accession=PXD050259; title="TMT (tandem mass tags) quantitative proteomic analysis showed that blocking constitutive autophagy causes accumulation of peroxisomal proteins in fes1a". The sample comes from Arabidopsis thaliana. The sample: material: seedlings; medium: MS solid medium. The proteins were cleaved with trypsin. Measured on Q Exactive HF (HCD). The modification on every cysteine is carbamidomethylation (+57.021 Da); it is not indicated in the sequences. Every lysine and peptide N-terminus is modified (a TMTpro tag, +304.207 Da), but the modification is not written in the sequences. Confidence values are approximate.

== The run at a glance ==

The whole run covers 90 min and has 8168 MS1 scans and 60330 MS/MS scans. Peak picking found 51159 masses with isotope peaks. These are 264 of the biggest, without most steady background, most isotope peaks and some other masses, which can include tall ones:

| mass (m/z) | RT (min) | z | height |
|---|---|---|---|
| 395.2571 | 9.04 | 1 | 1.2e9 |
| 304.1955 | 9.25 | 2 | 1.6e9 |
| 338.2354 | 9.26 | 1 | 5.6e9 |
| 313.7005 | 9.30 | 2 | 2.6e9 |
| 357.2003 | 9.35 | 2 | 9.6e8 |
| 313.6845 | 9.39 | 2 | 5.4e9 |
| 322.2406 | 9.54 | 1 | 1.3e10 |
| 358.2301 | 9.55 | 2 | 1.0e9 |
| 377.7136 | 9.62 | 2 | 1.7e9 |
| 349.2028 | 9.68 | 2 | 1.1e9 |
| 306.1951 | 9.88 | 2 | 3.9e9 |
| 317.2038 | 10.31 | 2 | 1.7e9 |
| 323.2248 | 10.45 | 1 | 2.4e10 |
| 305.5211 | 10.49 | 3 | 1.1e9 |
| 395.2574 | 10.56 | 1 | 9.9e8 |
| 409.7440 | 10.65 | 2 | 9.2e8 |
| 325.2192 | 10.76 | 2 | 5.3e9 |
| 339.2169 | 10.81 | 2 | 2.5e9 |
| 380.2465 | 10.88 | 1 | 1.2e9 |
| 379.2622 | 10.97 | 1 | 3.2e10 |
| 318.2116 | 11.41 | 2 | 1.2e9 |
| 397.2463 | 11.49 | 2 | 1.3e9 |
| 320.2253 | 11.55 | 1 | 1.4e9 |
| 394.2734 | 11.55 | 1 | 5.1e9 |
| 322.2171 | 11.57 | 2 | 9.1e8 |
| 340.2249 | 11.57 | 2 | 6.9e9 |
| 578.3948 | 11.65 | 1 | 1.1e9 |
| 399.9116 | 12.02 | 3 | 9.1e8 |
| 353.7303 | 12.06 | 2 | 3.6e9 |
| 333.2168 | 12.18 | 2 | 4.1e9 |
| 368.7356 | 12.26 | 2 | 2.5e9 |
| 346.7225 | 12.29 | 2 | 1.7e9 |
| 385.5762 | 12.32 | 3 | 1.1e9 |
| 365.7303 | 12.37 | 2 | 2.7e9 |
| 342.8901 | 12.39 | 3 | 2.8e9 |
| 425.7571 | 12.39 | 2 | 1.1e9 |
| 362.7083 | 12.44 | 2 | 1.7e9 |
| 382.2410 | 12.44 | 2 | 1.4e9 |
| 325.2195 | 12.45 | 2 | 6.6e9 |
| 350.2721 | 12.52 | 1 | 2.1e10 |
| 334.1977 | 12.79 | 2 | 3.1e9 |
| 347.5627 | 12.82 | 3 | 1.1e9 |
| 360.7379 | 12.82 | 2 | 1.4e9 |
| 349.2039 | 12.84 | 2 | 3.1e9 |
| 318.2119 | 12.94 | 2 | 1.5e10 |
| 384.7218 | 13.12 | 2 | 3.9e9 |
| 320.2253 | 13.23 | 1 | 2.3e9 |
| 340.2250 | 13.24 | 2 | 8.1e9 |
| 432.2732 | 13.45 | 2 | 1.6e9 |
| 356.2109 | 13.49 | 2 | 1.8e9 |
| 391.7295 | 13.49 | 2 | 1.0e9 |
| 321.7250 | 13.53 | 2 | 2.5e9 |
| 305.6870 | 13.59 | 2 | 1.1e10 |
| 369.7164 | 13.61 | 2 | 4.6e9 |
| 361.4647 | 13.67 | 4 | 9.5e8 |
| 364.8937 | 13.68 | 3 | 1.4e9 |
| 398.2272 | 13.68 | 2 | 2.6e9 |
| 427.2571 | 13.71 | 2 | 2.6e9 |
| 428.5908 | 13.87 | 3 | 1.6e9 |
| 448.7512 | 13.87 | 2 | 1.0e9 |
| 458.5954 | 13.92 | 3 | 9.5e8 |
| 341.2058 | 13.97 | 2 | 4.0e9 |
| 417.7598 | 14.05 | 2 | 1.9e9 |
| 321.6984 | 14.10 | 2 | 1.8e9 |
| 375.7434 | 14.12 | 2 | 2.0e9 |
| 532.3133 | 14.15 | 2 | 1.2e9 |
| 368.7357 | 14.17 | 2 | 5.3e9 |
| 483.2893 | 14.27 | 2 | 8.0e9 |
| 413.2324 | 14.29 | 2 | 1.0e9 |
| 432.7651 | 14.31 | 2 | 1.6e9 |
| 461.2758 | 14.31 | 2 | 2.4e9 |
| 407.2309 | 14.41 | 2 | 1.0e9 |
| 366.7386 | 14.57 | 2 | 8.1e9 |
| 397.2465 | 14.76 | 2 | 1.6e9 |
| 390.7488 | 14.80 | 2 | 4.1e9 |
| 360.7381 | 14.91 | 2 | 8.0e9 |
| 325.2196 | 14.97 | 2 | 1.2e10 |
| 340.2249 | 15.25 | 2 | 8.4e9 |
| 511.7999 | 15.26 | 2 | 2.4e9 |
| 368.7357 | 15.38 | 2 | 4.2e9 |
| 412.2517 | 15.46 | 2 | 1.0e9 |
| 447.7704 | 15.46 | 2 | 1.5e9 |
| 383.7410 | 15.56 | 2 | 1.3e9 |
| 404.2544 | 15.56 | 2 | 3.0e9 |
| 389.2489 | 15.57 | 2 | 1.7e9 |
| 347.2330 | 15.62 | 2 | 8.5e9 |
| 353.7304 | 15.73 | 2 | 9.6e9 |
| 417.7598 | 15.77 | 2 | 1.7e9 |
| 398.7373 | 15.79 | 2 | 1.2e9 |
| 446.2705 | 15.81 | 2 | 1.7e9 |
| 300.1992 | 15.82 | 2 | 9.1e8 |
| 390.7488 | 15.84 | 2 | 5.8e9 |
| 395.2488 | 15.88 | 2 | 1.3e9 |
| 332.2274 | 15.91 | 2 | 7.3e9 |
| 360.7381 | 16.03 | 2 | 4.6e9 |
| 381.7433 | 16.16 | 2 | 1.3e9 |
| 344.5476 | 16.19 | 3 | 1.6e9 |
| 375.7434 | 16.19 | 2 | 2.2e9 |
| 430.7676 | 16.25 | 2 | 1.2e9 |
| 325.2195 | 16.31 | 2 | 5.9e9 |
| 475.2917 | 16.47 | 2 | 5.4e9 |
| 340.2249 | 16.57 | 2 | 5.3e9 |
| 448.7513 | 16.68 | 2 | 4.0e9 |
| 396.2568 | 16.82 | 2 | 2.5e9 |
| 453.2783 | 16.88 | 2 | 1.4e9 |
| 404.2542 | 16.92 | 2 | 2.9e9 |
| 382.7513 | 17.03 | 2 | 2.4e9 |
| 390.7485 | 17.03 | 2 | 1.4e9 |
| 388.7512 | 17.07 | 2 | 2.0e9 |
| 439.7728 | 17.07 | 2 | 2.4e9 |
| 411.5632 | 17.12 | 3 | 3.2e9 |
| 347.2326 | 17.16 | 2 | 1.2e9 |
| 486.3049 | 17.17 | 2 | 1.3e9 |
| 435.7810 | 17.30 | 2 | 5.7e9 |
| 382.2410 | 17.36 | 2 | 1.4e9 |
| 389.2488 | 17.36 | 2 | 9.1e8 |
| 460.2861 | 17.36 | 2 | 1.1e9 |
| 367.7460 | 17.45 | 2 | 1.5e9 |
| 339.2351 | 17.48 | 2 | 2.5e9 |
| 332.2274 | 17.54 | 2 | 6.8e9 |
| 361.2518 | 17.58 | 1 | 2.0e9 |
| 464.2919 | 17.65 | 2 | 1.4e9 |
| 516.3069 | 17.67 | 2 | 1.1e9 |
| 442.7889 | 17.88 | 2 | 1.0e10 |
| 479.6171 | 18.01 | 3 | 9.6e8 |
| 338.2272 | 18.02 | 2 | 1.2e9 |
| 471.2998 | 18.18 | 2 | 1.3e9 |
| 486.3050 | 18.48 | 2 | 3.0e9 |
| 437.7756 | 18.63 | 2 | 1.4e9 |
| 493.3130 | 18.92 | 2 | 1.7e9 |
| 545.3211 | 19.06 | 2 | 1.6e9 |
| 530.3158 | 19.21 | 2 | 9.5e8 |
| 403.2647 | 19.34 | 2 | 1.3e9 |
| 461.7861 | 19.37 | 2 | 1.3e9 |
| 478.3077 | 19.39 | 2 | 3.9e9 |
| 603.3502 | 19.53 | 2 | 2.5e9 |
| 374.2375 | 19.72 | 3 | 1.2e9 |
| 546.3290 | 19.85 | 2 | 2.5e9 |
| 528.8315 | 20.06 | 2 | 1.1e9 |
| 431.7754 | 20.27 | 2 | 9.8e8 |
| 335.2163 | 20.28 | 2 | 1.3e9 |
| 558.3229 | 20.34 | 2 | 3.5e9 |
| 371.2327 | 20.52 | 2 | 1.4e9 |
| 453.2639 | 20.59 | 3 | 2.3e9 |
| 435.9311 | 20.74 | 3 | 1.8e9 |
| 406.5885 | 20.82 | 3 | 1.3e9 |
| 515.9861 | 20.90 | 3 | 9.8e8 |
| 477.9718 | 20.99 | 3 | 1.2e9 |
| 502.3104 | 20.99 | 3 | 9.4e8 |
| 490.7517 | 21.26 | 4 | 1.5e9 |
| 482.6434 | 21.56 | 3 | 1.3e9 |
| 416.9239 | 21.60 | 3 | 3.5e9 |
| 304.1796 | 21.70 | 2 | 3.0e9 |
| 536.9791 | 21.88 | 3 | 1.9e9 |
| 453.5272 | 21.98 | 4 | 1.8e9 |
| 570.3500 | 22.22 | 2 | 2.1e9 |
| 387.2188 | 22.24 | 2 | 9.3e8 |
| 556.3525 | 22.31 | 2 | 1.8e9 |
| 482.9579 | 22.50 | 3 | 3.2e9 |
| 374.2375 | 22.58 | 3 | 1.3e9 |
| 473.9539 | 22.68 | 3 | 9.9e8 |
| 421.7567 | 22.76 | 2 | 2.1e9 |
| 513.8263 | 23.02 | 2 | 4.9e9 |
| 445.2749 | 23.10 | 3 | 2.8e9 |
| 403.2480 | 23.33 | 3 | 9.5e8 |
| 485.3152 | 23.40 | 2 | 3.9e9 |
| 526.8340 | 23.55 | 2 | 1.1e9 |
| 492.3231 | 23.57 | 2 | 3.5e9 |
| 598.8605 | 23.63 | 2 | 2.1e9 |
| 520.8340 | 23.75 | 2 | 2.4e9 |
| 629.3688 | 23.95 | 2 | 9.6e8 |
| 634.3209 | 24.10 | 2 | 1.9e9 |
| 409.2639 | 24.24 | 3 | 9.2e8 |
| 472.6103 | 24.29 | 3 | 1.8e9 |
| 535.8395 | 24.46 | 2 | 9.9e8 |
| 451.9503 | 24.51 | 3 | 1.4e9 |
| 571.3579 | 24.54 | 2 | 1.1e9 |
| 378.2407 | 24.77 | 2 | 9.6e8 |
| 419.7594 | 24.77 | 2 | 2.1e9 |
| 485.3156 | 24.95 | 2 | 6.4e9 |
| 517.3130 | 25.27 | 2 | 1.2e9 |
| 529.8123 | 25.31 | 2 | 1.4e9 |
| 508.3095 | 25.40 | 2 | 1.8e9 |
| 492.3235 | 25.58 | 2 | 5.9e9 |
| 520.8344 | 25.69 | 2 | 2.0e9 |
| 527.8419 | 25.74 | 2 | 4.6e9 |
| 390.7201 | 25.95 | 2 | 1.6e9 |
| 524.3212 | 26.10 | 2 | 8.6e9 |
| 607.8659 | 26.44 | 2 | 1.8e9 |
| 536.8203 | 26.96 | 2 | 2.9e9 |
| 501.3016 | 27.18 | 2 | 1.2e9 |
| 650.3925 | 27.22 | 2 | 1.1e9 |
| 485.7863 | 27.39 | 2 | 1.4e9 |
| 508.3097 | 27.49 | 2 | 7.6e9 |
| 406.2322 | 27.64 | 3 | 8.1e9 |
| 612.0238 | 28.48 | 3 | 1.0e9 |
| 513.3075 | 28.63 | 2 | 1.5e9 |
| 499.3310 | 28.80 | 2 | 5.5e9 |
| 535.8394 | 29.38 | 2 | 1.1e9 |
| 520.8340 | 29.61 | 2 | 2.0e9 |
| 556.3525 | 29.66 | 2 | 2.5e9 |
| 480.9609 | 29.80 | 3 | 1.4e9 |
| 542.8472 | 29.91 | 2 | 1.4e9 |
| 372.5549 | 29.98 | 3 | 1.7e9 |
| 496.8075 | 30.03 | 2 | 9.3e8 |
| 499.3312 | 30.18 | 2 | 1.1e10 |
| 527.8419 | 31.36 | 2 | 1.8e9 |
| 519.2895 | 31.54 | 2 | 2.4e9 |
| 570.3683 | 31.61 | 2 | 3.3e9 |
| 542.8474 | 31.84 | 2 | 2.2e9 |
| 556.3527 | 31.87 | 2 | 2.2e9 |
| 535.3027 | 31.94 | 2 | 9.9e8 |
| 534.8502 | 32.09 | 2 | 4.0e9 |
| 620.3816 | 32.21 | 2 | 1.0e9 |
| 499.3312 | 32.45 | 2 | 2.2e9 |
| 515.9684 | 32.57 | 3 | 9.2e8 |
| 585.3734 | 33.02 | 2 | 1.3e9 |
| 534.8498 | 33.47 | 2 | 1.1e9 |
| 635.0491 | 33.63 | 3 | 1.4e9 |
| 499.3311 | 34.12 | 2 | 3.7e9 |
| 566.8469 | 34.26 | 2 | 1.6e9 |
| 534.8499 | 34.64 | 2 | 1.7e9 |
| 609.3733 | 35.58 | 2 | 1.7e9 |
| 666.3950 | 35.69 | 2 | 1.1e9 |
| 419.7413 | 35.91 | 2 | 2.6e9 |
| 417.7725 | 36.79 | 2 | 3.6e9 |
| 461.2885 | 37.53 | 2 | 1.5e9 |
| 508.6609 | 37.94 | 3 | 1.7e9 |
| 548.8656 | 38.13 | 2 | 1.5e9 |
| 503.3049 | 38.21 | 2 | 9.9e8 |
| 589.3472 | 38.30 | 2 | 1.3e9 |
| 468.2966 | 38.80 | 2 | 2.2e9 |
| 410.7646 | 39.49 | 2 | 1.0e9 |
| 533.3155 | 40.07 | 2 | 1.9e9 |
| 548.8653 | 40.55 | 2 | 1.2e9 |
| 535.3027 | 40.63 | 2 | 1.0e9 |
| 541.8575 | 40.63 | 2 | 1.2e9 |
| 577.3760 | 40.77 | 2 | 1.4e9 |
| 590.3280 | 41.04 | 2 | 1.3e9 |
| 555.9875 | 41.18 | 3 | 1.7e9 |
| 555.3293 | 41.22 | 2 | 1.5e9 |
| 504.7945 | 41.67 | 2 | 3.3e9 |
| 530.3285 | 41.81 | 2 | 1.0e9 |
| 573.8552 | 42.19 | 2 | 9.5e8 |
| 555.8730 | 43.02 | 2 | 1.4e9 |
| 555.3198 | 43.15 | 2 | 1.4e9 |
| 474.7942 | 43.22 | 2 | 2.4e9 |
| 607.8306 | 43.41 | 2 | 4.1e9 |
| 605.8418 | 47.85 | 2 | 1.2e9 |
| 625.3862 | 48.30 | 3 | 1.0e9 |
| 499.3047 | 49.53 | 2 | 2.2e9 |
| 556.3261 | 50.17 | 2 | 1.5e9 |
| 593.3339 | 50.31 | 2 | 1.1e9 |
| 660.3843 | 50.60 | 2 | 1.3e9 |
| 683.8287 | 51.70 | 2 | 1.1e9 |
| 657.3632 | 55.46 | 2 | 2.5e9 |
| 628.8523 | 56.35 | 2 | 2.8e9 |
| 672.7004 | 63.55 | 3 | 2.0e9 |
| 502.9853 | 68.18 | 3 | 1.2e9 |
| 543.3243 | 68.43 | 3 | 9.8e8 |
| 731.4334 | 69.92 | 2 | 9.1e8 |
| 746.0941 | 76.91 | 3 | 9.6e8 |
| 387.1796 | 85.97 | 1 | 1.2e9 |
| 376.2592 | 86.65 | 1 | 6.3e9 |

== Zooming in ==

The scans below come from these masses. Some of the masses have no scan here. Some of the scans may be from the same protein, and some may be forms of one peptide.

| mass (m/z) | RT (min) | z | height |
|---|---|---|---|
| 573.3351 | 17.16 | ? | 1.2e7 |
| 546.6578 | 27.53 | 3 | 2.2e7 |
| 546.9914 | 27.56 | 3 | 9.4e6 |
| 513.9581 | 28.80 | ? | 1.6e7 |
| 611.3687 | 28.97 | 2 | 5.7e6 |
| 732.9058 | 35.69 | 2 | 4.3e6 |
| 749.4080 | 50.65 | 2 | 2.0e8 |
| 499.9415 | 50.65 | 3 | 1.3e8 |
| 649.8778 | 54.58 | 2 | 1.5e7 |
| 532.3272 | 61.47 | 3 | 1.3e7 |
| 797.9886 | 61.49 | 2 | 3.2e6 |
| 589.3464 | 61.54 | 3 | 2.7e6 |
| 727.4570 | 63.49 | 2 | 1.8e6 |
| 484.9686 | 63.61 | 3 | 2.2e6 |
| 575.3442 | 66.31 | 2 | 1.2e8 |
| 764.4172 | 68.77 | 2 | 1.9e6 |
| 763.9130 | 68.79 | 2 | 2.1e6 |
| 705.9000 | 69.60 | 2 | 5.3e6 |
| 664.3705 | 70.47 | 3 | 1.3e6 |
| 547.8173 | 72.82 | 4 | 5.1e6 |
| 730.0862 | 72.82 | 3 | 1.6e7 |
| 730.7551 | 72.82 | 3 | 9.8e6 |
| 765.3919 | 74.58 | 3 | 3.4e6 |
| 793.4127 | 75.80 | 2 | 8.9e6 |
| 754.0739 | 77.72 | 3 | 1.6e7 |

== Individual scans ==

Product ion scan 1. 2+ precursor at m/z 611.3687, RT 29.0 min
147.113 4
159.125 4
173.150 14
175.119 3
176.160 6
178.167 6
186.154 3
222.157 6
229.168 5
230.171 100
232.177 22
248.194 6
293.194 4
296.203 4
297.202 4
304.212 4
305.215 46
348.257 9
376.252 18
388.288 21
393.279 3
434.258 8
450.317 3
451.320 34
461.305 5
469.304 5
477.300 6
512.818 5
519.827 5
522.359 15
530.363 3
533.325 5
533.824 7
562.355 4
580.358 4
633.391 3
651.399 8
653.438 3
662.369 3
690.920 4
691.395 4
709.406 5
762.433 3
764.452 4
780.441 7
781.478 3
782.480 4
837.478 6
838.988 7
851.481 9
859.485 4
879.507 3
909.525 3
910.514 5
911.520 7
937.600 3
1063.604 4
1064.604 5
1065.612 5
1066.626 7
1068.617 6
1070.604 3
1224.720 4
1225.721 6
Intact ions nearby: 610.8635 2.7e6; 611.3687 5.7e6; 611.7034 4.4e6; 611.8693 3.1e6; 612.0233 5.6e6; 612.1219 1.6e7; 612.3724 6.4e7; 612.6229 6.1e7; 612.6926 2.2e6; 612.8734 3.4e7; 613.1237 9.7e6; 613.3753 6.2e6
Proposed peptide: no confident match

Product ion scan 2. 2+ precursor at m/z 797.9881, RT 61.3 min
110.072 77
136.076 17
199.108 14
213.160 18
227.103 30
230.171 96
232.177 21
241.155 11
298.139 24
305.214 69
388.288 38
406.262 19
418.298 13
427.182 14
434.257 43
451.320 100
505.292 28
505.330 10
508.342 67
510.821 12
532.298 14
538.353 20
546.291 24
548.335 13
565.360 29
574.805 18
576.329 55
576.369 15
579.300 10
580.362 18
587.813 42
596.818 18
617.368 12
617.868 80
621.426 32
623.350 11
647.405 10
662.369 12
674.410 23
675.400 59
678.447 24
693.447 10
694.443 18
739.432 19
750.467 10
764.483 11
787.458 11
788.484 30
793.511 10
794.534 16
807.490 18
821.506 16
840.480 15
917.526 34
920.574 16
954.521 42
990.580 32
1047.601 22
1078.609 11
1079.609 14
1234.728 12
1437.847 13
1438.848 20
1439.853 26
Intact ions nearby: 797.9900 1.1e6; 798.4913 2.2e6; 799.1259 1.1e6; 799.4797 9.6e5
Proposed peptide: EAAVLELNK, 0.99
Protein: phosphoglucomutase (alpha-D-glucose-1,6-bisphosphate-dependent) (AT9943_LOCUS2029, A0A7G2DSK9)
Peak annotations: 451.320 y1+, 305.214 tag ion, 675.400 b4+, 576.329 b3+, 434.257 b1+, 917.526 b6+, 788.484 b5+, 565.360 y2+, 505.292 b2+, 678.447 y3+, 406.262 a1+, 807.490 y4+, 920.574 y5+, 548.335 a3+, 647.405 a4+
Probably mixed in: TVAYTNHTVLPEALEK, 3+, precursor 798.79. Ions: 505.330 b2+, 576.369 b3+, 580.362 y2+, 693.447 y3+, 739.432 b4+, 764.483 y4+, 840.480 b5+, 954.521 b6+, 990.580 y6+

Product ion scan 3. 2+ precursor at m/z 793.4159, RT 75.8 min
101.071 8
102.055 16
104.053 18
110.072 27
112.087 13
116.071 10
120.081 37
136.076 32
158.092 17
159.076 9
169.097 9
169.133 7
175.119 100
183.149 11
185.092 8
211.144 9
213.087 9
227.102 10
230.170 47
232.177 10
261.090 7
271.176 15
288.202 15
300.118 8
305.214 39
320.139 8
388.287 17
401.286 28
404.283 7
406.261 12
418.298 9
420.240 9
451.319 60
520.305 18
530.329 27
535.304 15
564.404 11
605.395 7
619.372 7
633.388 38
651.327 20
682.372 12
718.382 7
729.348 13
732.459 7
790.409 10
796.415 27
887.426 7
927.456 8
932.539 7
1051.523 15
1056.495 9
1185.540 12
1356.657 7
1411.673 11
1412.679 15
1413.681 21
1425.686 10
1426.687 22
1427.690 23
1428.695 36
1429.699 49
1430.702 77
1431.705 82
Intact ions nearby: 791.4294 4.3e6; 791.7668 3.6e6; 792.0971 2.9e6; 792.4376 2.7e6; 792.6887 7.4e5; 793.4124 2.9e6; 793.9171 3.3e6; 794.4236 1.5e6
Proposed peptide: TEFNMEEILR, 0.99
Protein: Ribosomal RNA small subunit methyltransferase J (MAH20.10, Q93VT6)
Peak annotations: 175.119 y1+, 305.214 tag ion, 120.081 immonium F, 401.286 y3+, 796.415 b4+, 530.329 y4+, 104.053 immonium M, 158.092 y1-NH3+, 102.055 immonium E, 288.202 y2+, 271.176 y2-NH3+, 535.304 b2+, 1051.523 y8+, 112.087 immonium R-NH3, 406.261 b1+, 682.372 b3+, 1185.540 b7+, 790.409 y6+, 1056.495 b6+, 927.456 b5+, 887.426 y7-NH3+

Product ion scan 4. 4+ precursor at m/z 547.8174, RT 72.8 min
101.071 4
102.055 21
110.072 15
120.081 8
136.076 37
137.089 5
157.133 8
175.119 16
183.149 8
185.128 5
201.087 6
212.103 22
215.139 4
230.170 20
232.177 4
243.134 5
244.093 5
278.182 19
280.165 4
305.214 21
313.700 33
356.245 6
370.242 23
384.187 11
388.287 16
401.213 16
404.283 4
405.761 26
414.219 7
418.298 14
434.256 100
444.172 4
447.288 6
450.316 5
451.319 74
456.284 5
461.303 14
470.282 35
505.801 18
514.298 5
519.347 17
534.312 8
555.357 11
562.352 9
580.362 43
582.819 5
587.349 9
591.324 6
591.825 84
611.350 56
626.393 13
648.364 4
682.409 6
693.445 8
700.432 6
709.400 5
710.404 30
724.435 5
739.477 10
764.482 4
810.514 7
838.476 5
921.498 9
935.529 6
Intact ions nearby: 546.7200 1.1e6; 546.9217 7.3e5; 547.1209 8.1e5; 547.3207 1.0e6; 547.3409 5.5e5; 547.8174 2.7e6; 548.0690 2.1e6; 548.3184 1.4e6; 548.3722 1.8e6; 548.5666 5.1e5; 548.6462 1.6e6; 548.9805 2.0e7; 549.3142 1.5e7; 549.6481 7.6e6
Proposed peptide: IHALAEAGDIEALEK, 0.99
Protein: Ribosomal RNA small subunit methyltransferase J (MAH20.10, Q93VT6)
Peak annotations: 591.825 b9++, 451.319 y1+, 580.362 y2+, 470.282 b6++, 313.700 b3++, 405.761 b5++, 370.242 b4++, 305.214 tag ion, 102.055 immonium E, 278.182 b2++, 505.801 b7++, 110.072 immonium H, 418.298 b1+, 626.393 b3+, 555.357 b2+, 739.477 b4+, 562.352 y2-H2O+, 693.445 y3+, 157.133 int. AL-CO, 534.312 b8++, 810.514 b5+, 201.087 int. AE, 185.128 int. AL, 582.819 b9-H2O++, 244.093 int. AGD, 243.134 int. IE, 764.482 y4+, 215.139 int. IE-CO, 648.364 b10++

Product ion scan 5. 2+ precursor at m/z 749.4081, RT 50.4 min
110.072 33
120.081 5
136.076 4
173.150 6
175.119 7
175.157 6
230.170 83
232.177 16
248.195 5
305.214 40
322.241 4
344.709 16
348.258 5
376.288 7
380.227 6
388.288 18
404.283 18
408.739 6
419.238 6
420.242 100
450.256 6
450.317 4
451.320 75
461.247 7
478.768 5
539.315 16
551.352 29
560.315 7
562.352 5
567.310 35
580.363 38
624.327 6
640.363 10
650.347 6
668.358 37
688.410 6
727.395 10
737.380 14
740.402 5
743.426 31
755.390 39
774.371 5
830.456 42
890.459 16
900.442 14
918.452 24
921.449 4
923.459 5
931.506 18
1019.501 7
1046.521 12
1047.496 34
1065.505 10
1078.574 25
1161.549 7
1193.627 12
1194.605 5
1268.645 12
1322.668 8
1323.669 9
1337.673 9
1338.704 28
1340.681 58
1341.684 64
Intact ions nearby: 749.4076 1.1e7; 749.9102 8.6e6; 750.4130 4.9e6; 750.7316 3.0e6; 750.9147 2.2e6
Proposed peptide: DFTSYEK, 0.99
Protein: Superoxide dismutase [Fe] 1, chloroplastic (FSD1, P21276)
Peak annotations: 420.242 b1+, 451.320 y1+, 830.456 y4+, 305.214 tag ion, 755.390 b4+, 580.363 y2+, 668.358 b3+, 567.310 b2+, 1047.496 b6+, 743.426 y3+, 1078.574 y6+, 918.452 b5+, 931.506 y5+, 539.315 a2+, 890.459 a5+, 900.442 b5-H2O+, 737.380 b4-H2O+, 640.363 a3+, 727.395 a4+, 1019.501 a6+, 650.347 b3-H2O+, 562.352 y2-H2O+, 120.081 immonium F, 740.402 prec-H2O++, 136.076 immonium Y

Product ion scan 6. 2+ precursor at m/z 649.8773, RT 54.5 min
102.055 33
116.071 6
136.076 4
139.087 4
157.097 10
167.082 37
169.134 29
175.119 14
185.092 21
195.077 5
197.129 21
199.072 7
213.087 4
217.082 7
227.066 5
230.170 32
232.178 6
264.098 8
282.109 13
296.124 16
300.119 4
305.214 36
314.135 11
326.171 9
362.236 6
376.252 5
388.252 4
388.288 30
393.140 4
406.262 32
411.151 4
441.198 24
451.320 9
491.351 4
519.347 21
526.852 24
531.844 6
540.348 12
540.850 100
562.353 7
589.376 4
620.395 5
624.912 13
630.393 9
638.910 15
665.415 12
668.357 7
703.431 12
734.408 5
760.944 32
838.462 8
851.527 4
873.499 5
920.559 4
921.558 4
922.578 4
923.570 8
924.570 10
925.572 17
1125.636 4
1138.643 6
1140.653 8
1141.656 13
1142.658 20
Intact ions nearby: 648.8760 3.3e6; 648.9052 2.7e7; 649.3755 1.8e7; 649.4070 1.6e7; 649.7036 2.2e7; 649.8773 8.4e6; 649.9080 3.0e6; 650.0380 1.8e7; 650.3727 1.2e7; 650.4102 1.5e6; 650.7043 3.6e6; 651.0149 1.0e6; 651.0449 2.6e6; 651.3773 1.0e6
Proposed peptide: AYELGLATR selected as M+1, 0.40 / other, 0.60
Protein: NADP-dependent malic enzyme 4, chloroplastic (NADP-ME4, Q9CA83), if the peptide is right
Peak annotations: 305.214 tag ion, 102.055 immonium E, 175.119 y1+, 630.393 y6+, 838.462 b5+, 668.357 b3+, 376.252 b1+, 136.076 immonium Y

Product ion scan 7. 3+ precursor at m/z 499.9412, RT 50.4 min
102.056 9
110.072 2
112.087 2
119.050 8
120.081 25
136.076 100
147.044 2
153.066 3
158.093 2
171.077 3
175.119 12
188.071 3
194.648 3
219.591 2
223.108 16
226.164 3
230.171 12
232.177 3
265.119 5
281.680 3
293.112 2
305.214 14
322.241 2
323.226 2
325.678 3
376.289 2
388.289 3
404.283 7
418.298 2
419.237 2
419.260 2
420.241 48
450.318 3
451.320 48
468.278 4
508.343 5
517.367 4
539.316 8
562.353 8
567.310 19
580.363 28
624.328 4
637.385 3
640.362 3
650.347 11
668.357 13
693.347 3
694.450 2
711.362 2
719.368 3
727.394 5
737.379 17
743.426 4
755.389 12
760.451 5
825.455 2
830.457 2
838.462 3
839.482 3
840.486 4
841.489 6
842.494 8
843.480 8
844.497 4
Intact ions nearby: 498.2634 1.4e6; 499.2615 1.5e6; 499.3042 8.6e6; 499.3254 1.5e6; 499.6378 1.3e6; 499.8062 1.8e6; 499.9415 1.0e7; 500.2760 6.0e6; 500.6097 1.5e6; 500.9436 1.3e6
Same neutral mass as scan 5, at another charge and at about the same time. Shared peaks include that scan's b1+, b2+, b3+, b4+, y1+, y2+, y3+ and y4+.
Proposed peptide: DFTSYEK, 0.99
Protein: Superoxide dismutase [Fe] 1, chloroplastic (FSD1, P21276)
Peak annotations: 136.076 immonium Y, 420.241 b1+, 451.320 y1+, 580.363 y2+, 120.081 immonium F, 567.310 b2+, 737.379 b4-H2O+, 305.214 tag ion, 668.357 b3+, 755.389 b4+, 650.347 b3-H2O+, 102.056 immonium E, 562.353 y2-H2O+, 539.316 a2+, 727.394 a4+, 265.119 int. YE-CO, 743.426 y3+, 640.362 a3+, 226.164 y1++, 281.680 y2-H2O++, 830.457 y4+, 293.112 int. YE

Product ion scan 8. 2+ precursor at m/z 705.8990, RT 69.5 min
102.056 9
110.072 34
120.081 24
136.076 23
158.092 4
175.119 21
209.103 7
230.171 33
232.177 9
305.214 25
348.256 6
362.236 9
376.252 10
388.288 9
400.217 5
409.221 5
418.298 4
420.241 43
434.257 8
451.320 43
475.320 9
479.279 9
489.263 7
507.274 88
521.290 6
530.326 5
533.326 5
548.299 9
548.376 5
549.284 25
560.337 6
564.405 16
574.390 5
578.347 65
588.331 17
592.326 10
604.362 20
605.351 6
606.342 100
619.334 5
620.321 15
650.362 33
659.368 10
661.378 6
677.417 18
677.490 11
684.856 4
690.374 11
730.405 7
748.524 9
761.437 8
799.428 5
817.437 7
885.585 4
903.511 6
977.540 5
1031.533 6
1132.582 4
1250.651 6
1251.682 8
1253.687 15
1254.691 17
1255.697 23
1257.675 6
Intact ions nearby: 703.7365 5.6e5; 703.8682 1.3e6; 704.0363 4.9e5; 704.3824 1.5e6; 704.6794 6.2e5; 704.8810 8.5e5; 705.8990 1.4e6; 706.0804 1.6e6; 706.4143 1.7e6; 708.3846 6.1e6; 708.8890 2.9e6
Proposed peptide: EVLDAAVFSR, 0.90
Protein: phosphoglucomutase (alpha-D-glucose-1,6-bisphosphate-dependent) (AT9943_LOCUS2029, A0A7G2DSK9)
Peak annotations: 650.362 y6+, 305.214 tag ion, 120.081 immonium F, 175.119 y1+, 102.056 immonium E, 434.257 b1+, 761.437 b4+, 903.511 b6+, 977.540 y9+, 409.221 y3+, 533.326 b2+, 158.092 y1-NH3+

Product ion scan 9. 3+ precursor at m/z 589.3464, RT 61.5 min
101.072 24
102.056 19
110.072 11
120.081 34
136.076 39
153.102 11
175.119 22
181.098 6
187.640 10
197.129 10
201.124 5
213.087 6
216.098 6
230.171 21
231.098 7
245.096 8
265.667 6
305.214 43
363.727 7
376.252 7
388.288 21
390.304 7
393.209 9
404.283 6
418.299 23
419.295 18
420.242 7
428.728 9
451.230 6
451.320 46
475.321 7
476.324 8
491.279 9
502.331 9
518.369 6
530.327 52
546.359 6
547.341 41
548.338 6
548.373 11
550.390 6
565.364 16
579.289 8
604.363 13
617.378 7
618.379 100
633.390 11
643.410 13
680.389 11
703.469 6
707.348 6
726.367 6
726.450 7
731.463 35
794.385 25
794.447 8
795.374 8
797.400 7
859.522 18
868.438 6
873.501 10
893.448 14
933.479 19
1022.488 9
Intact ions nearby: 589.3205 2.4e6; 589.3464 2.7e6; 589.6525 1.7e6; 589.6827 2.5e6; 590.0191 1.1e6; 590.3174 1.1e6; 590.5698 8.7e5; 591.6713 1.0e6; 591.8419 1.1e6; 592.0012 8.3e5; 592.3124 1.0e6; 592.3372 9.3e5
Proposed peptide: LEAIQINDNK, 0.99
Protein: Leucine-rich repeat protein FLOR 1 (FLR1, Q9LH52)
Peak annotations: 618.379 b3+, 451.320 y1+, 305.214 tag ion, 547.341 b2+, 731.463 b4+, 101.072 immonium Q, 418.299 b1+, 102.056 immonium E, 859.522 b5+, 565.364 y2+, 680.389 y3+, 390.304 a1+, 703.469 a4+, 548.338 y2-NH3+

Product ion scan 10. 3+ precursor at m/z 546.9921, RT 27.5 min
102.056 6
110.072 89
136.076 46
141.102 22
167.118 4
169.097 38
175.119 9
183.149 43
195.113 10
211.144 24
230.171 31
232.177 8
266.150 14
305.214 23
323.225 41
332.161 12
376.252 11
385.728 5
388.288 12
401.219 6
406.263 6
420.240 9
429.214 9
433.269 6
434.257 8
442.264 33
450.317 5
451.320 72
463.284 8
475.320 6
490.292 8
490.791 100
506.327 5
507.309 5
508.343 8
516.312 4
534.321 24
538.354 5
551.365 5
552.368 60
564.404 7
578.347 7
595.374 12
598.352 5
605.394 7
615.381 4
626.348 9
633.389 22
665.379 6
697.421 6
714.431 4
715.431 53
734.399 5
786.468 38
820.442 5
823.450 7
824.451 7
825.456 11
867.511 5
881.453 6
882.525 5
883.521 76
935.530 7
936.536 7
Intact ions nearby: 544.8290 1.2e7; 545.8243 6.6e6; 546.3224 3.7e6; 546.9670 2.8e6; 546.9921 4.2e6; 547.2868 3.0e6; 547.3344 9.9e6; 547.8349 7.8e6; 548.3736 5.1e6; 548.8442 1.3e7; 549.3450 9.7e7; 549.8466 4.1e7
Proposed peptide: AGTVHSSELK selected as M+2, 0.99
Protein: Ribosomal RNA small subunit methyltransferase J (MAH20.10, Q93VT6)
Peak annotations: 110.072 immonium H, 451.320 y1+, 534.321 b3+, 305.214 tag ion, 633.389 b4+, 376.252 b1+, 420.240 b6-H2O++, 434.257 y5++, 605.394 a4+, 564.404 y2+, 102.056 immonium E, 433.269 b2+, 867.511 y5+, 385.728 b5++, 506.327 a3+, 516.312 b3-H2O+, 615.381 b4-H2O+

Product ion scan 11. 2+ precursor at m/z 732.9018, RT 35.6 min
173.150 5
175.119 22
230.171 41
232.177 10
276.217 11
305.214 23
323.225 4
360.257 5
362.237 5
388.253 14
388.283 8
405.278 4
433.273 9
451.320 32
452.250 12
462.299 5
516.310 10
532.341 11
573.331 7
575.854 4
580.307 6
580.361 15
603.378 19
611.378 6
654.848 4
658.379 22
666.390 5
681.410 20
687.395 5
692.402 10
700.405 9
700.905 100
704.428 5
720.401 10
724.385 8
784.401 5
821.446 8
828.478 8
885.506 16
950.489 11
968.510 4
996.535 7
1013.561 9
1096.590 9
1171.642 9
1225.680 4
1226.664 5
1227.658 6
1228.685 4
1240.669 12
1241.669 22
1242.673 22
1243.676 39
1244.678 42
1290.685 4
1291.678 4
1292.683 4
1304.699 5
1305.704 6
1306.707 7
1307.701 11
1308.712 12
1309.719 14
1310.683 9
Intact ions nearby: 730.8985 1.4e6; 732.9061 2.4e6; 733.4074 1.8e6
Proposed peptide: M(+15.99)QGFTEK, 0.99
Protein: Ribosomal RNA small subunit methyltransferase J (MAH20.10, Q93VT6)
Peak annotations: 700.905 prec-CH4SO++, 451.320 y1+, 305.214 tag ion, 681.410 y3+, 885.506 y5+, 580.361 y2+, 452.250 b1+, 950.489 b6-CH4SO+, 516.310 b2-CH4SO+, 720.401 b4-CH4SO+, 1013.561 y6+, 828.478 y4+, 724.385 prec-NH3++, 821.446 b5-CH4SO+, 573.331 b3-CH4SO+, 996.535 y6-NH3+, 580.307 b2+, 784.401 b4+

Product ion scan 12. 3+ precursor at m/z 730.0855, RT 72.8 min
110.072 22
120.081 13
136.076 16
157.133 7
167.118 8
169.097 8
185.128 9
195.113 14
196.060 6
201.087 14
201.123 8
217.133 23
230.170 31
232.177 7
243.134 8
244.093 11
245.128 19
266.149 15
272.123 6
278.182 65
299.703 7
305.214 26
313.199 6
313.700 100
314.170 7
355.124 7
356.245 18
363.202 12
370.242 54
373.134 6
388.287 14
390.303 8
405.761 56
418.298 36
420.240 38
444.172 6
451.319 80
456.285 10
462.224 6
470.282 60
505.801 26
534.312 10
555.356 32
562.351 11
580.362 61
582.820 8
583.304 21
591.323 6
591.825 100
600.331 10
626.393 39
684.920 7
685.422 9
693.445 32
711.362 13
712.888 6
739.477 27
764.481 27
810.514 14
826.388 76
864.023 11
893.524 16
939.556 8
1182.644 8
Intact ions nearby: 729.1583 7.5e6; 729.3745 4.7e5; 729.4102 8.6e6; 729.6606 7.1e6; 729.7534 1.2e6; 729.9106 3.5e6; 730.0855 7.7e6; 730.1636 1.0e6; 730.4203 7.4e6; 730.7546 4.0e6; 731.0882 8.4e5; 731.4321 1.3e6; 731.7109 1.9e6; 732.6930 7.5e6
Same neutral mass as scan 4, at another charge and at about the same time. Shared peaks include that scan's b6++, b7++, b8++, b9++, y1+, y2+, y3+ and y4+.
Proposed peptide: IHALAEAGDIEALEK, 0.99
Protein: Ribosomal RNA small subunit methyltransferase J (MAH20.10, Q93VT6)
Peak annotations: 591.825 b9++, 313.700 b3++, 451.319 y1+, 278.182 b2++, 580.362 y2+, 470.282 b6++, 405.761 b5++, 370.242 b4++, 626.393 b3+, 418.298 b1+, 693.445 y3+, 555.356 b2+, 739.477 b4+, 764.481 y4+, 505.801 b7++, 305.214 tag ion, 110.072 immonium H, 893.524 y5+, 201.087 int. AE, 810.514 b5+, 562.351 y2-H2O+, 244.093 int. AGD, 534.312 b8++, 185.128 int. AL, 390.303 a1+, 939.556 b6+, 1182.644 b9+, 582.820 b9-H2O++, 243.134 int. IE, 314.170 int. LAE, 157.133 int. AL-CO, 272.123 int. AEA, 712.888 b11++, 373.134 int. EAGD

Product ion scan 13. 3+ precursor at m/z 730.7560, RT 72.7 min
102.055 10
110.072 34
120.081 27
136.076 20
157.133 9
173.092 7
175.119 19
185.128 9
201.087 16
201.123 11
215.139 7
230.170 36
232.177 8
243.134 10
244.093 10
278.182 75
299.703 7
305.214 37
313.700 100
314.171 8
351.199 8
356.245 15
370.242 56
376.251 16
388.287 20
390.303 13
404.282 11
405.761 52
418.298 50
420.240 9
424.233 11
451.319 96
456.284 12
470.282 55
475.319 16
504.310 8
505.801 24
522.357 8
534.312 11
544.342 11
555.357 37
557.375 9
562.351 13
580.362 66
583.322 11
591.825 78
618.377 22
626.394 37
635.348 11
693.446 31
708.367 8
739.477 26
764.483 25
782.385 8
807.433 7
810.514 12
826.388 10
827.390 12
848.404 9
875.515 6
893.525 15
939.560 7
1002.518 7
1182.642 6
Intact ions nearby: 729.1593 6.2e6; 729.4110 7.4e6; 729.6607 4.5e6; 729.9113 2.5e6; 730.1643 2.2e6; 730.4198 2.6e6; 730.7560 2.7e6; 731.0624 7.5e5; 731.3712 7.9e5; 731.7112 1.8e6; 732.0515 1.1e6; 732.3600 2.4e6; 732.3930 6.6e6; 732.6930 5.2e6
Proposed peptide: IHALAEAGDIEALEK selected as M+2, 0.99
Protein: Ribosomal RNA small subunit methyltransferase J (MAH20.10, Q93VT6)
Peak annotations: 313.700 b3++, 451.319 y1+, 591.825 b9++, 278.182 b2++, 580.362 y2+, 370.242 b4++, 470.282 b6++, 405.761 b5++, 418.298 b1+, 305.214 tag ion, 626.394 b3+, 555.357 b2+, 110.072 immonium H, 693.446 y3+, 739.477 b4+, 764.483 y4+, 505.801 b7++, 201.087 int. AE, 893.525 y5+, 390.303 a1+, 562.351 y2-H2O+, 810.514 b5+, 534.312 b8++, 102.055 immonium E, 243.134 int. IE, 244.093 int. AGD, 185.128 int. AL, 157.133 int. AL-CO, 314.171 int. LAE, 939.560 b6+, 173.092 int. AE-CO, 215.139 int. IE-CO, 875.515 y5-H2O+, 1182.642 b9+

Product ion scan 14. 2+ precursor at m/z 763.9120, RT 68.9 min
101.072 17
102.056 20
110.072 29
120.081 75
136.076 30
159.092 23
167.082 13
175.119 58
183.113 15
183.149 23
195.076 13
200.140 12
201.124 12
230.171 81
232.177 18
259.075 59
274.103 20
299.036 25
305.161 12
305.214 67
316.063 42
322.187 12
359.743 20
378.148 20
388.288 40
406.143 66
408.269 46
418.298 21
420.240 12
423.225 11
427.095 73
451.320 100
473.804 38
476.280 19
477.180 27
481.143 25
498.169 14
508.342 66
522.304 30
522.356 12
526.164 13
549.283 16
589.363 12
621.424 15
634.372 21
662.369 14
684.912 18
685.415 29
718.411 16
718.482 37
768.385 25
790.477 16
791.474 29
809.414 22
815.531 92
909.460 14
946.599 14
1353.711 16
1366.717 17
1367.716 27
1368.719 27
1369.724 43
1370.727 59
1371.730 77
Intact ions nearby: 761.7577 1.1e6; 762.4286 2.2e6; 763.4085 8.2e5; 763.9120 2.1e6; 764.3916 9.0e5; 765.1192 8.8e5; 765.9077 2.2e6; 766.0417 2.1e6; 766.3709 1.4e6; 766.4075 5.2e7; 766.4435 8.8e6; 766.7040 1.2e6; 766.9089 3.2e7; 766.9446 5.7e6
Proposed peptide: GNIESAESLFR, 0.85 / other, 0.15
Protein: Tetratricopeptide repeat (TPR)-like superfamily protein (At5g02130, A0A5S9Y0N6)
Peak annotations: 120.081 immonium F, 305.214 tag ion, 175.119 y1+, 522.304 y4+, 809.414 y7+, 102.056 immonium E, 476.280 b2+, 718.411 b4+, 589.363 b3+, 305.161 y2-NH3+, 322.187 y2+

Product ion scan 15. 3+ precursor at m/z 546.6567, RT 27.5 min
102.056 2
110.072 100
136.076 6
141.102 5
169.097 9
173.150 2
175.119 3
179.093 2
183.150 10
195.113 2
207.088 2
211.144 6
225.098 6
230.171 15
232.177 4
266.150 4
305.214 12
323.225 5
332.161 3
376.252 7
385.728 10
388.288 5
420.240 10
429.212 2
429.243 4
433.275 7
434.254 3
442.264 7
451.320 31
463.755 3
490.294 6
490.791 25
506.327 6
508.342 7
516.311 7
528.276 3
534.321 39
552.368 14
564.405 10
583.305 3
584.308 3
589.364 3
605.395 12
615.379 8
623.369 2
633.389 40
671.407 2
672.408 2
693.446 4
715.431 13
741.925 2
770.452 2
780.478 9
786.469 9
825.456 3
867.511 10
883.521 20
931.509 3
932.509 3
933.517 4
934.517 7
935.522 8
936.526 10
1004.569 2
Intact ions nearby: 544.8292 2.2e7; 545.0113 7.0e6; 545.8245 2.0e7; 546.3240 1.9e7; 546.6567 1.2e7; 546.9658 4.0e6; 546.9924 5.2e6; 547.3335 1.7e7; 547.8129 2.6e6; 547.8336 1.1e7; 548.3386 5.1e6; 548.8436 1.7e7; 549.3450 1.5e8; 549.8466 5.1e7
Proposed peptide: AGTVHSSELK selected as M+1, 0.99
Protein: Ribosomal RNA small subunit methyltransferase J (MAH20.10, Q93VT6)
Peak annotations: 110.072 immonium H, 633.389 b4+, 534.321 b3+, 451.320 y1+, 305.214 tag ion, 605.395 a4+, 564.405 y2+, 867.511 y5+, 385.728 b5++, 420.240 b6-H2O++, 780.478 y4+, 615.379 b4-H2O+, 376.252 b1+, 516.311 b3-H2O+, 433.275 b2+, 506.327 a3+, 225.098 int. HS, 693.446 y3+, 429.243 b6++, 463.755 b7-H2O++, 528.276 b8-H2O++, 207.088 int. HS-H2O, 770.452 b5+, 102.056 immonium E, 1004.569 y6+

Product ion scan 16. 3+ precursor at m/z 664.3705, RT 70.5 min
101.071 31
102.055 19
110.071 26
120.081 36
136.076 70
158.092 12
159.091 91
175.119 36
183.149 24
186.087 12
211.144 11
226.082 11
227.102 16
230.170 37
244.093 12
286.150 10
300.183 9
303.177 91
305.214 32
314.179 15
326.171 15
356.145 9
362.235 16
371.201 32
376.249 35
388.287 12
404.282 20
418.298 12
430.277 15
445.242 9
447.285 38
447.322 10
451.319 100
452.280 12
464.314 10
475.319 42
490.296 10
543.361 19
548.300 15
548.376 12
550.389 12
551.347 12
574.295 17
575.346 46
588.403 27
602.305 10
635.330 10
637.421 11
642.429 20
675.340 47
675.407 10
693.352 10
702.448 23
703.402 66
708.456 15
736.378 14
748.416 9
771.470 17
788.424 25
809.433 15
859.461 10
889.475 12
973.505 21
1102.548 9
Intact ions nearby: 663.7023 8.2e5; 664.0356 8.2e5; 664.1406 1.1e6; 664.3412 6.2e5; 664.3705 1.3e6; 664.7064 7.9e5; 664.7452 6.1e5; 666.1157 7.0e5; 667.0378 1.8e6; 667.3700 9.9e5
Proposed peptide: GIINM(+15.99)ENQEVIALAR, 0.99
Protein: Tetratricopeptide repeat (TPR)-like superfamily protein (At5g02130, A0A5S9Y0N6)
Peak annotations: 475.319 b2+, 175.119 y1+, 305.214 tag ion, 101.071 immonium Q, 588.403 b3+, 702.448 b4+, 642.429 y6+, 543.361 y5+, 102.055 immonium E, 771.470 y7+, 362.235 b1+, 430.277 y4+, 158.092 y1-NH3+, 447.322 a2+

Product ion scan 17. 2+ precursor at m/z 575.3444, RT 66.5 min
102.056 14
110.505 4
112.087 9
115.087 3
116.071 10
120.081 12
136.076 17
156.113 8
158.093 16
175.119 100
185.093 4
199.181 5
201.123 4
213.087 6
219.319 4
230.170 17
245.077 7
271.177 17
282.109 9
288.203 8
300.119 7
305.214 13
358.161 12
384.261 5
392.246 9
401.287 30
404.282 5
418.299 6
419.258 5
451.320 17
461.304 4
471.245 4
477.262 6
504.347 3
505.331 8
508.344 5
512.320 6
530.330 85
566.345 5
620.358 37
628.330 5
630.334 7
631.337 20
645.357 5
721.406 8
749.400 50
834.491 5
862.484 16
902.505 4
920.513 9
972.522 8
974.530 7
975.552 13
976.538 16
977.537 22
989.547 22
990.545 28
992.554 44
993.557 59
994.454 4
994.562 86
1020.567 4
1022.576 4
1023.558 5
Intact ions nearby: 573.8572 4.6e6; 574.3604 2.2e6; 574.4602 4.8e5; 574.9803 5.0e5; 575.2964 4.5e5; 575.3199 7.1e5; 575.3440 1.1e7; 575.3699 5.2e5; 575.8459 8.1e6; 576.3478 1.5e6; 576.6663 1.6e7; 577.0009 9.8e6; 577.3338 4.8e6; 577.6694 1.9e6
Proposed peptide: SIDELLR, 0.99
Protein: Ribosomal RNA small subunit methyltransferase J (MAH20.10, Q93VT6)
Peak annotations: 175.119 y1+, 530.330 y4+, 749.400 b4+, 620.358 b3+, 401.287 y3+, 271.177 y2-NH3+, 862.484 b5+, 158.093 y1-NH3+, 102.056 immonium E, 305.214 tag ion, 358.161 int. IDE, 392.246 b1+, 112.087 immonium R-NH3, 721.406 a4+, 505.331 b2+, 288.203 y2+, 245.077 int. DE, 512.320 y4-H2O+, 834.491 a5+, 645.357 y5+, 384.261 y3-NH3+, 628.330 y5-NH3+, 471.245 int. IDEL

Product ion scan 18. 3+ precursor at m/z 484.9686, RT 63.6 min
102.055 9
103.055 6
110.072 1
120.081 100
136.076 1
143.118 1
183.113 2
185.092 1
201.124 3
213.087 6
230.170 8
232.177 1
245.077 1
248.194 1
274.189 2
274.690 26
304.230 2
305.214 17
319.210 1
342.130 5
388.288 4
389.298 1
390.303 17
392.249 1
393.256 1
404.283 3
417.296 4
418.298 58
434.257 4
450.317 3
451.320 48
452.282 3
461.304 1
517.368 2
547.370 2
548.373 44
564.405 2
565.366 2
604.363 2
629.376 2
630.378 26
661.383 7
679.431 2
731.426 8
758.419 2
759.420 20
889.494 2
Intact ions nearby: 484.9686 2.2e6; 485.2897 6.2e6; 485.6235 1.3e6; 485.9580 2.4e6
Proposed peptide: ELGGIDIK, 0.90
Protein: Protein DEFECTIVE IN EXINE FORMATION 1 (DEX1, F4IYM4)
Peak annotations: 451.320 y1+, 305.214 tag ion, 102.055 immonium E, 661.383 b4+, 434.257 b1+, 564.405 y2+, 604.363 b3+, 679.431 y3+, 889.494 b6+, 274.189 y2-NH3++

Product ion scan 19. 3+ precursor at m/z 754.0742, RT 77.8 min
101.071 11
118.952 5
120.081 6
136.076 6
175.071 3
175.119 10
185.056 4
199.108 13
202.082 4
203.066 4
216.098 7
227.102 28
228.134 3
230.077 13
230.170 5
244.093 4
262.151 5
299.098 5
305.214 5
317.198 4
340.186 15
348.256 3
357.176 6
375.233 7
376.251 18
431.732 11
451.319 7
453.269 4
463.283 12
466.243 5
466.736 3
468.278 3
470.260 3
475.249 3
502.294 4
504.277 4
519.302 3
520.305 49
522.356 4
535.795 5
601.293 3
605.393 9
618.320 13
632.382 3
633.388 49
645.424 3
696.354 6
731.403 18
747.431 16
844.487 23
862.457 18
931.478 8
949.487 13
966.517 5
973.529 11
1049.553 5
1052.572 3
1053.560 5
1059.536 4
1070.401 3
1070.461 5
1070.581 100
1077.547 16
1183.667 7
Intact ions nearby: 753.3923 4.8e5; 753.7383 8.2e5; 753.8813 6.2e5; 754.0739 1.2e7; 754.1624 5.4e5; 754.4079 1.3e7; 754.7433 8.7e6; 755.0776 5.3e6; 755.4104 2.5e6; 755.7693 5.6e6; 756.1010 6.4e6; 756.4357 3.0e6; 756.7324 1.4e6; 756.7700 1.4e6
Proposed peptide: ASGLNDSQIPEILNEISR, 0.99
Protein: Ribosomal RNA small subunit methyltransferase J (MAH20.10, Q93VT6)
Peak annotations: 1070.581 y9+, 520.305 b3+, 633.388 b4+, 227.102 int. PE, 844.487 y7+, 862.457 b6+, 731.403 y6+, 376.251 b1+, 747.431 b5+, 1077.547 b8+, 340.186 int. IPE, 199.108 int. PE-CO, 230.077 int. ND, 618.320 y5+, 949.487 b7+, 463.283 b2+, 973.529 y8+, 101.071 immonium Q, 175.119 y1+, 605.393 a4+, 931.478 b7-H2O+, 375.233 y3+, 216.098 int. SQ, 1183.667 y10+, 357.176 int. LNE, 696.354 int. PEILNE, 1049.553 a8+, 1053.560 y9-NH3+, 535.795 y9++, 262.151 y2+, 305.214 tag ion, 244.093 int. NE, 202.082 int. ND-CO, 502.294 b3-H2O+, 1059.536 b8-H2O+, 203.066 int. DS, 185.056 int. DS-H2O, 504.277 y4+, 453.269 int. IPEI, 228.134 int. LN, 470.260 int. EILN, 1052.572 y9-H2O+, 348.256 a1+, 175.071 int. DS-CO, 601.293 y5-NH3+

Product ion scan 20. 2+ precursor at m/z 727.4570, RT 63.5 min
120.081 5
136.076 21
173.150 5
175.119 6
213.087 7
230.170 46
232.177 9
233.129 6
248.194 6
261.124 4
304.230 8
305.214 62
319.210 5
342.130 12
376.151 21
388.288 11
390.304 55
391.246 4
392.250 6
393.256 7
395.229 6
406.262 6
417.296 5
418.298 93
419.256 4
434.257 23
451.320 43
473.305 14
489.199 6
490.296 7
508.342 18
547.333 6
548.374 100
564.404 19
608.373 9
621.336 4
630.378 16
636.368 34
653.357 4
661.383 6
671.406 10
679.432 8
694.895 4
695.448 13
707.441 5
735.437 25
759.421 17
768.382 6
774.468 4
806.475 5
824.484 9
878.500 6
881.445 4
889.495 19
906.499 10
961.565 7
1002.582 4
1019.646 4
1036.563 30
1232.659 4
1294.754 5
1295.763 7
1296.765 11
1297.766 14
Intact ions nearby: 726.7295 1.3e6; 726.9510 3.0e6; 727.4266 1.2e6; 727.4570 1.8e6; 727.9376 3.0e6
Proposed peptide: ELGGIDIK selected as M+1, 0.85 / other, 0.15
Protein: Protein DEFECTIVE IN EXINE FORMATION 1 (DEX1, F4IYM4)
Peak annotations: 305.214 tag ion, 451.320 y1+, 434.257 b1+, 889.495 b6+, 564.404 y2+, 679.432 y3+, 661.383 b4+, 406.262 a1+, 774.468 b5+, 1002.582 b7+, 1019.646 y7+

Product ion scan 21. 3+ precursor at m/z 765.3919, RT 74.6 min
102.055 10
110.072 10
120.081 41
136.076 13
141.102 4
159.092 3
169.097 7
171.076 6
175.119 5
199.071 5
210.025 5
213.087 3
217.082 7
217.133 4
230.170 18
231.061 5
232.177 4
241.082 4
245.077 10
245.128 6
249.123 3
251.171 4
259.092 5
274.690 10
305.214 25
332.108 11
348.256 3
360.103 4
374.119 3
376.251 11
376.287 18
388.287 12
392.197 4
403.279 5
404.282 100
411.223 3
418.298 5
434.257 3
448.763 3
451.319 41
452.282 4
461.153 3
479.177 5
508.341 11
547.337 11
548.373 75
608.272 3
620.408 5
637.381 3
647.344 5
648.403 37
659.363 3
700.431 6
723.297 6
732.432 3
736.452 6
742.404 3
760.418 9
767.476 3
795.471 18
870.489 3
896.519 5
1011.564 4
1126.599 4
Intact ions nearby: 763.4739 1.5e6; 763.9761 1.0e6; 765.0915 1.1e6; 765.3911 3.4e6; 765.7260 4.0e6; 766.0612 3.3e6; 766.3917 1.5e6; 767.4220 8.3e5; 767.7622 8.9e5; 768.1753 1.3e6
Proposed peptide: VPFFTDDEESSSTPK, 0.99
Protein: Nuclear pore complex protein NUP98A (NUP98A, Q8RY25)
Peak annotations: 404.282 b1+, 548.373 y2+, 451.319 y1+, 120.081 immonium F, 648.403 b3+, 305.214 tag ion, 795.471 b4+, 376.287 a1+, 332.108 int. TDD, 274.690 y2++, 245.077 int. DE, 102.055 immonium E, 217.082 int. TD, 245.128 int. PF, 736.452 y4+, 723.297 int. PFFTDD, 620.408 a3+, 199.071 int. TD-H2O, 479.177 int. FTDD, 231.061 int. DD, 259.092 int. EE, 896.519 b5+, 241.082 int. EE-H2O, 360.103 int. DDE, 392.197 int. PFF, 217.133 int. PF-CO, 767.476 a4+, 608.272 int. PFFTD, 249.123 int. FT, 461.153 int. TDDE, 374.119 int. DEE

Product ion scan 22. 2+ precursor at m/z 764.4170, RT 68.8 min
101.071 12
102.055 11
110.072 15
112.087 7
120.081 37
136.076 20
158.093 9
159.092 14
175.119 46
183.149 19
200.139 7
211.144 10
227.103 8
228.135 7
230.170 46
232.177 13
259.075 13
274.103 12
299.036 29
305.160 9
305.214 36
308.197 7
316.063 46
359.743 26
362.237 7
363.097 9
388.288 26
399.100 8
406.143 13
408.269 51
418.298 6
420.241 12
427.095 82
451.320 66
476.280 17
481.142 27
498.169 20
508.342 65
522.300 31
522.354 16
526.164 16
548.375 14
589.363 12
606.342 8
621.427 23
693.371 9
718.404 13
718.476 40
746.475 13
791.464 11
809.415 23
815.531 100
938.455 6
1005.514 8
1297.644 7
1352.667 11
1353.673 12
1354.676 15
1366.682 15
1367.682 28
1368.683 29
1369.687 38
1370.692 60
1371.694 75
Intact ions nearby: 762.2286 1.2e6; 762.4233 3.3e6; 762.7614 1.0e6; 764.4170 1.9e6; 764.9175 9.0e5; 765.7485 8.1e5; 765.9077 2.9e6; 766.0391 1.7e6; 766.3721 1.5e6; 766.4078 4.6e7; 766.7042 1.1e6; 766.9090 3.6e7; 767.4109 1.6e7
Proposed peptide: GNIESAESLFR selected as M+1, 0.80 / other, 0.20
Protein: Tetratricopeptide repeat (TPR)-like superfamily protein (At5g02130, A0A5S9Y0N6), if the peptide is right
Peak annotations: 175.119 y1+, 120.081 immonium F, 305.214 tag ion, 522.300 y4+, 809.415 y7+, 476.280 b2+, 718.404 b4+, 589.363 b3+, 102.055 immonium E, 305.160 y2-NH3+, 158.093 y1-NH3+, 1005.514 b7+, 362.237 b1+, 112.087 immonium R-NH3, 938.455 y8+

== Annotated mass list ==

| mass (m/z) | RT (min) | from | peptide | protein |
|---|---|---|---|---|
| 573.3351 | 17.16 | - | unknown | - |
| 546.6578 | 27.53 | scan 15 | AGTVHSSELK selected as M+1 | MAH20.10 |
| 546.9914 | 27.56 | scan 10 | AGTVHSSELK selected as M+2 | MAH20.10 |
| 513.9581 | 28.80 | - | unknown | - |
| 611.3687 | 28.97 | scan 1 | unknown | - |
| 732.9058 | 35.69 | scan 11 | M(+15.99)QGFTEK | MAH20.10 |
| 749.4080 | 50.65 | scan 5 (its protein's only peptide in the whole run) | DFTSYEK | FSD1 (rests on one peptide) |
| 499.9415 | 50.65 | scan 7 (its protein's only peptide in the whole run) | DFTSYEK | FSD1 (rests on one peptide) |
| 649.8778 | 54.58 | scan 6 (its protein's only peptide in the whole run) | AYELGLATR selected as M+1 (only a guess) | NADP-ME4, if the peptide is right (rests on one peptide) |
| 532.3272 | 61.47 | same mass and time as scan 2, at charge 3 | EAAVLELNK | phosphoglucomutase (alpha-D-glucose-1,6-bisphosphate-dependent) (A0A7G2DSK9) |
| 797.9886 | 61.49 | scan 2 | EAAVLELNK | phosphoglucomutase (alpha-D-glucose-1,6-bisphosphate-dependent) (A0A7G2DSK9) |
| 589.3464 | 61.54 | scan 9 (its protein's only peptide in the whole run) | LEAIQINDNK | FLR1 (rests on one peptide) |
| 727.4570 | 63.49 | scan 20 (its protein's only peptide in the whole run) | ELGGIDIK selected as M+1 | DEX1 (rests on one peptide) |
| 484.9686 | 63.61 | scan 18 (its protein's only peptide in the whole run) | ELGGIDIK | DEX1 (rests on one peptide) |
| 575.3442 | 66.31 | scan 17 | SIDELLR | MAH20.10 |
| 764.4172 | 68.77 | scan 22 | GNIESAESLFR selected as M+1 (uncertain) | Tetratricopeptide repeat (TPR)-like superfamily protein (A0A5S9Y0N6), if the peptide is right |
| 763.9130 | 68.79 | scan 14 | GNIESAESLFR | Tetratricopeptide repeat (TPR)-like superfamily protein (A0A5S9Y0N6) |
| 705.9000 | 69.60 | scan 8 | EVLDAAVFSR | phosphoglucomutase (alpha-D-glucose-1,6-bisphosphate-dependent) (A0A7G2DSK9) |
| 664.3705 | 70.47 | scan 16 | GIINM(+15.99)ENQEVIALAR | Tetratricopeptide repeat (TPR)-like superfamily protein (A0A5S9Y0N6) |
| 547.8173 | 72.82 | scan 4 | IHALAEAGDIEALEK | MAH20.10 |
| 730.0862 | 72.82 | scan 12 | IHALAEAGDIEALEK | MAH20.10 |
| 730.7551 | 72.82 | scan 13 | IHALAEAGDIEALEK selected as M+2 | MAH20.10 |
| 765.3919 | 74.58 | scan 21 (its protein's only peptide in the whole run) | VPFFTDDEESSSTPK | NUP98A (rests on one peptide) |
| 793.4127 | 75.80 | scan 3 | TEFNMEEILR | MAH20.10 |
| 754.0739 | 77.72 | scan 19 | ASGLNDSQIPEILNEISR | MAH20.10 |

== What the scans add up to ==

- Scans 2 and 8: 2 peptides of phosphoglucomutase (alpha-D-glucose-1,6-bisphosphate-dependent) (AT9943_LOCUS2029, A0A7G2DSK9). These scans cover residues 563-572 and 740-748 of its 1433 residues.
- Scans 3, 4, 10, 11, 12, 13, 15, 17 and 19: 6 peptides of Ribosomal RNA small subunit methyltransferase J (MAH20.10, Q93VT6). These scans cover residues 161-167, 169-178, 184-193, 219-236, 249-255 and 304-318 of its 346 residues.
- Scans 14 and 16: 2 peptides of Tetratricopeptide repeat (TPR)-like superfamily protein (At5g02130, A0A5S9Y0N6). These scans cover residues 191-201 and 347-361 of its 420 residues. Scan 22 may belong here too.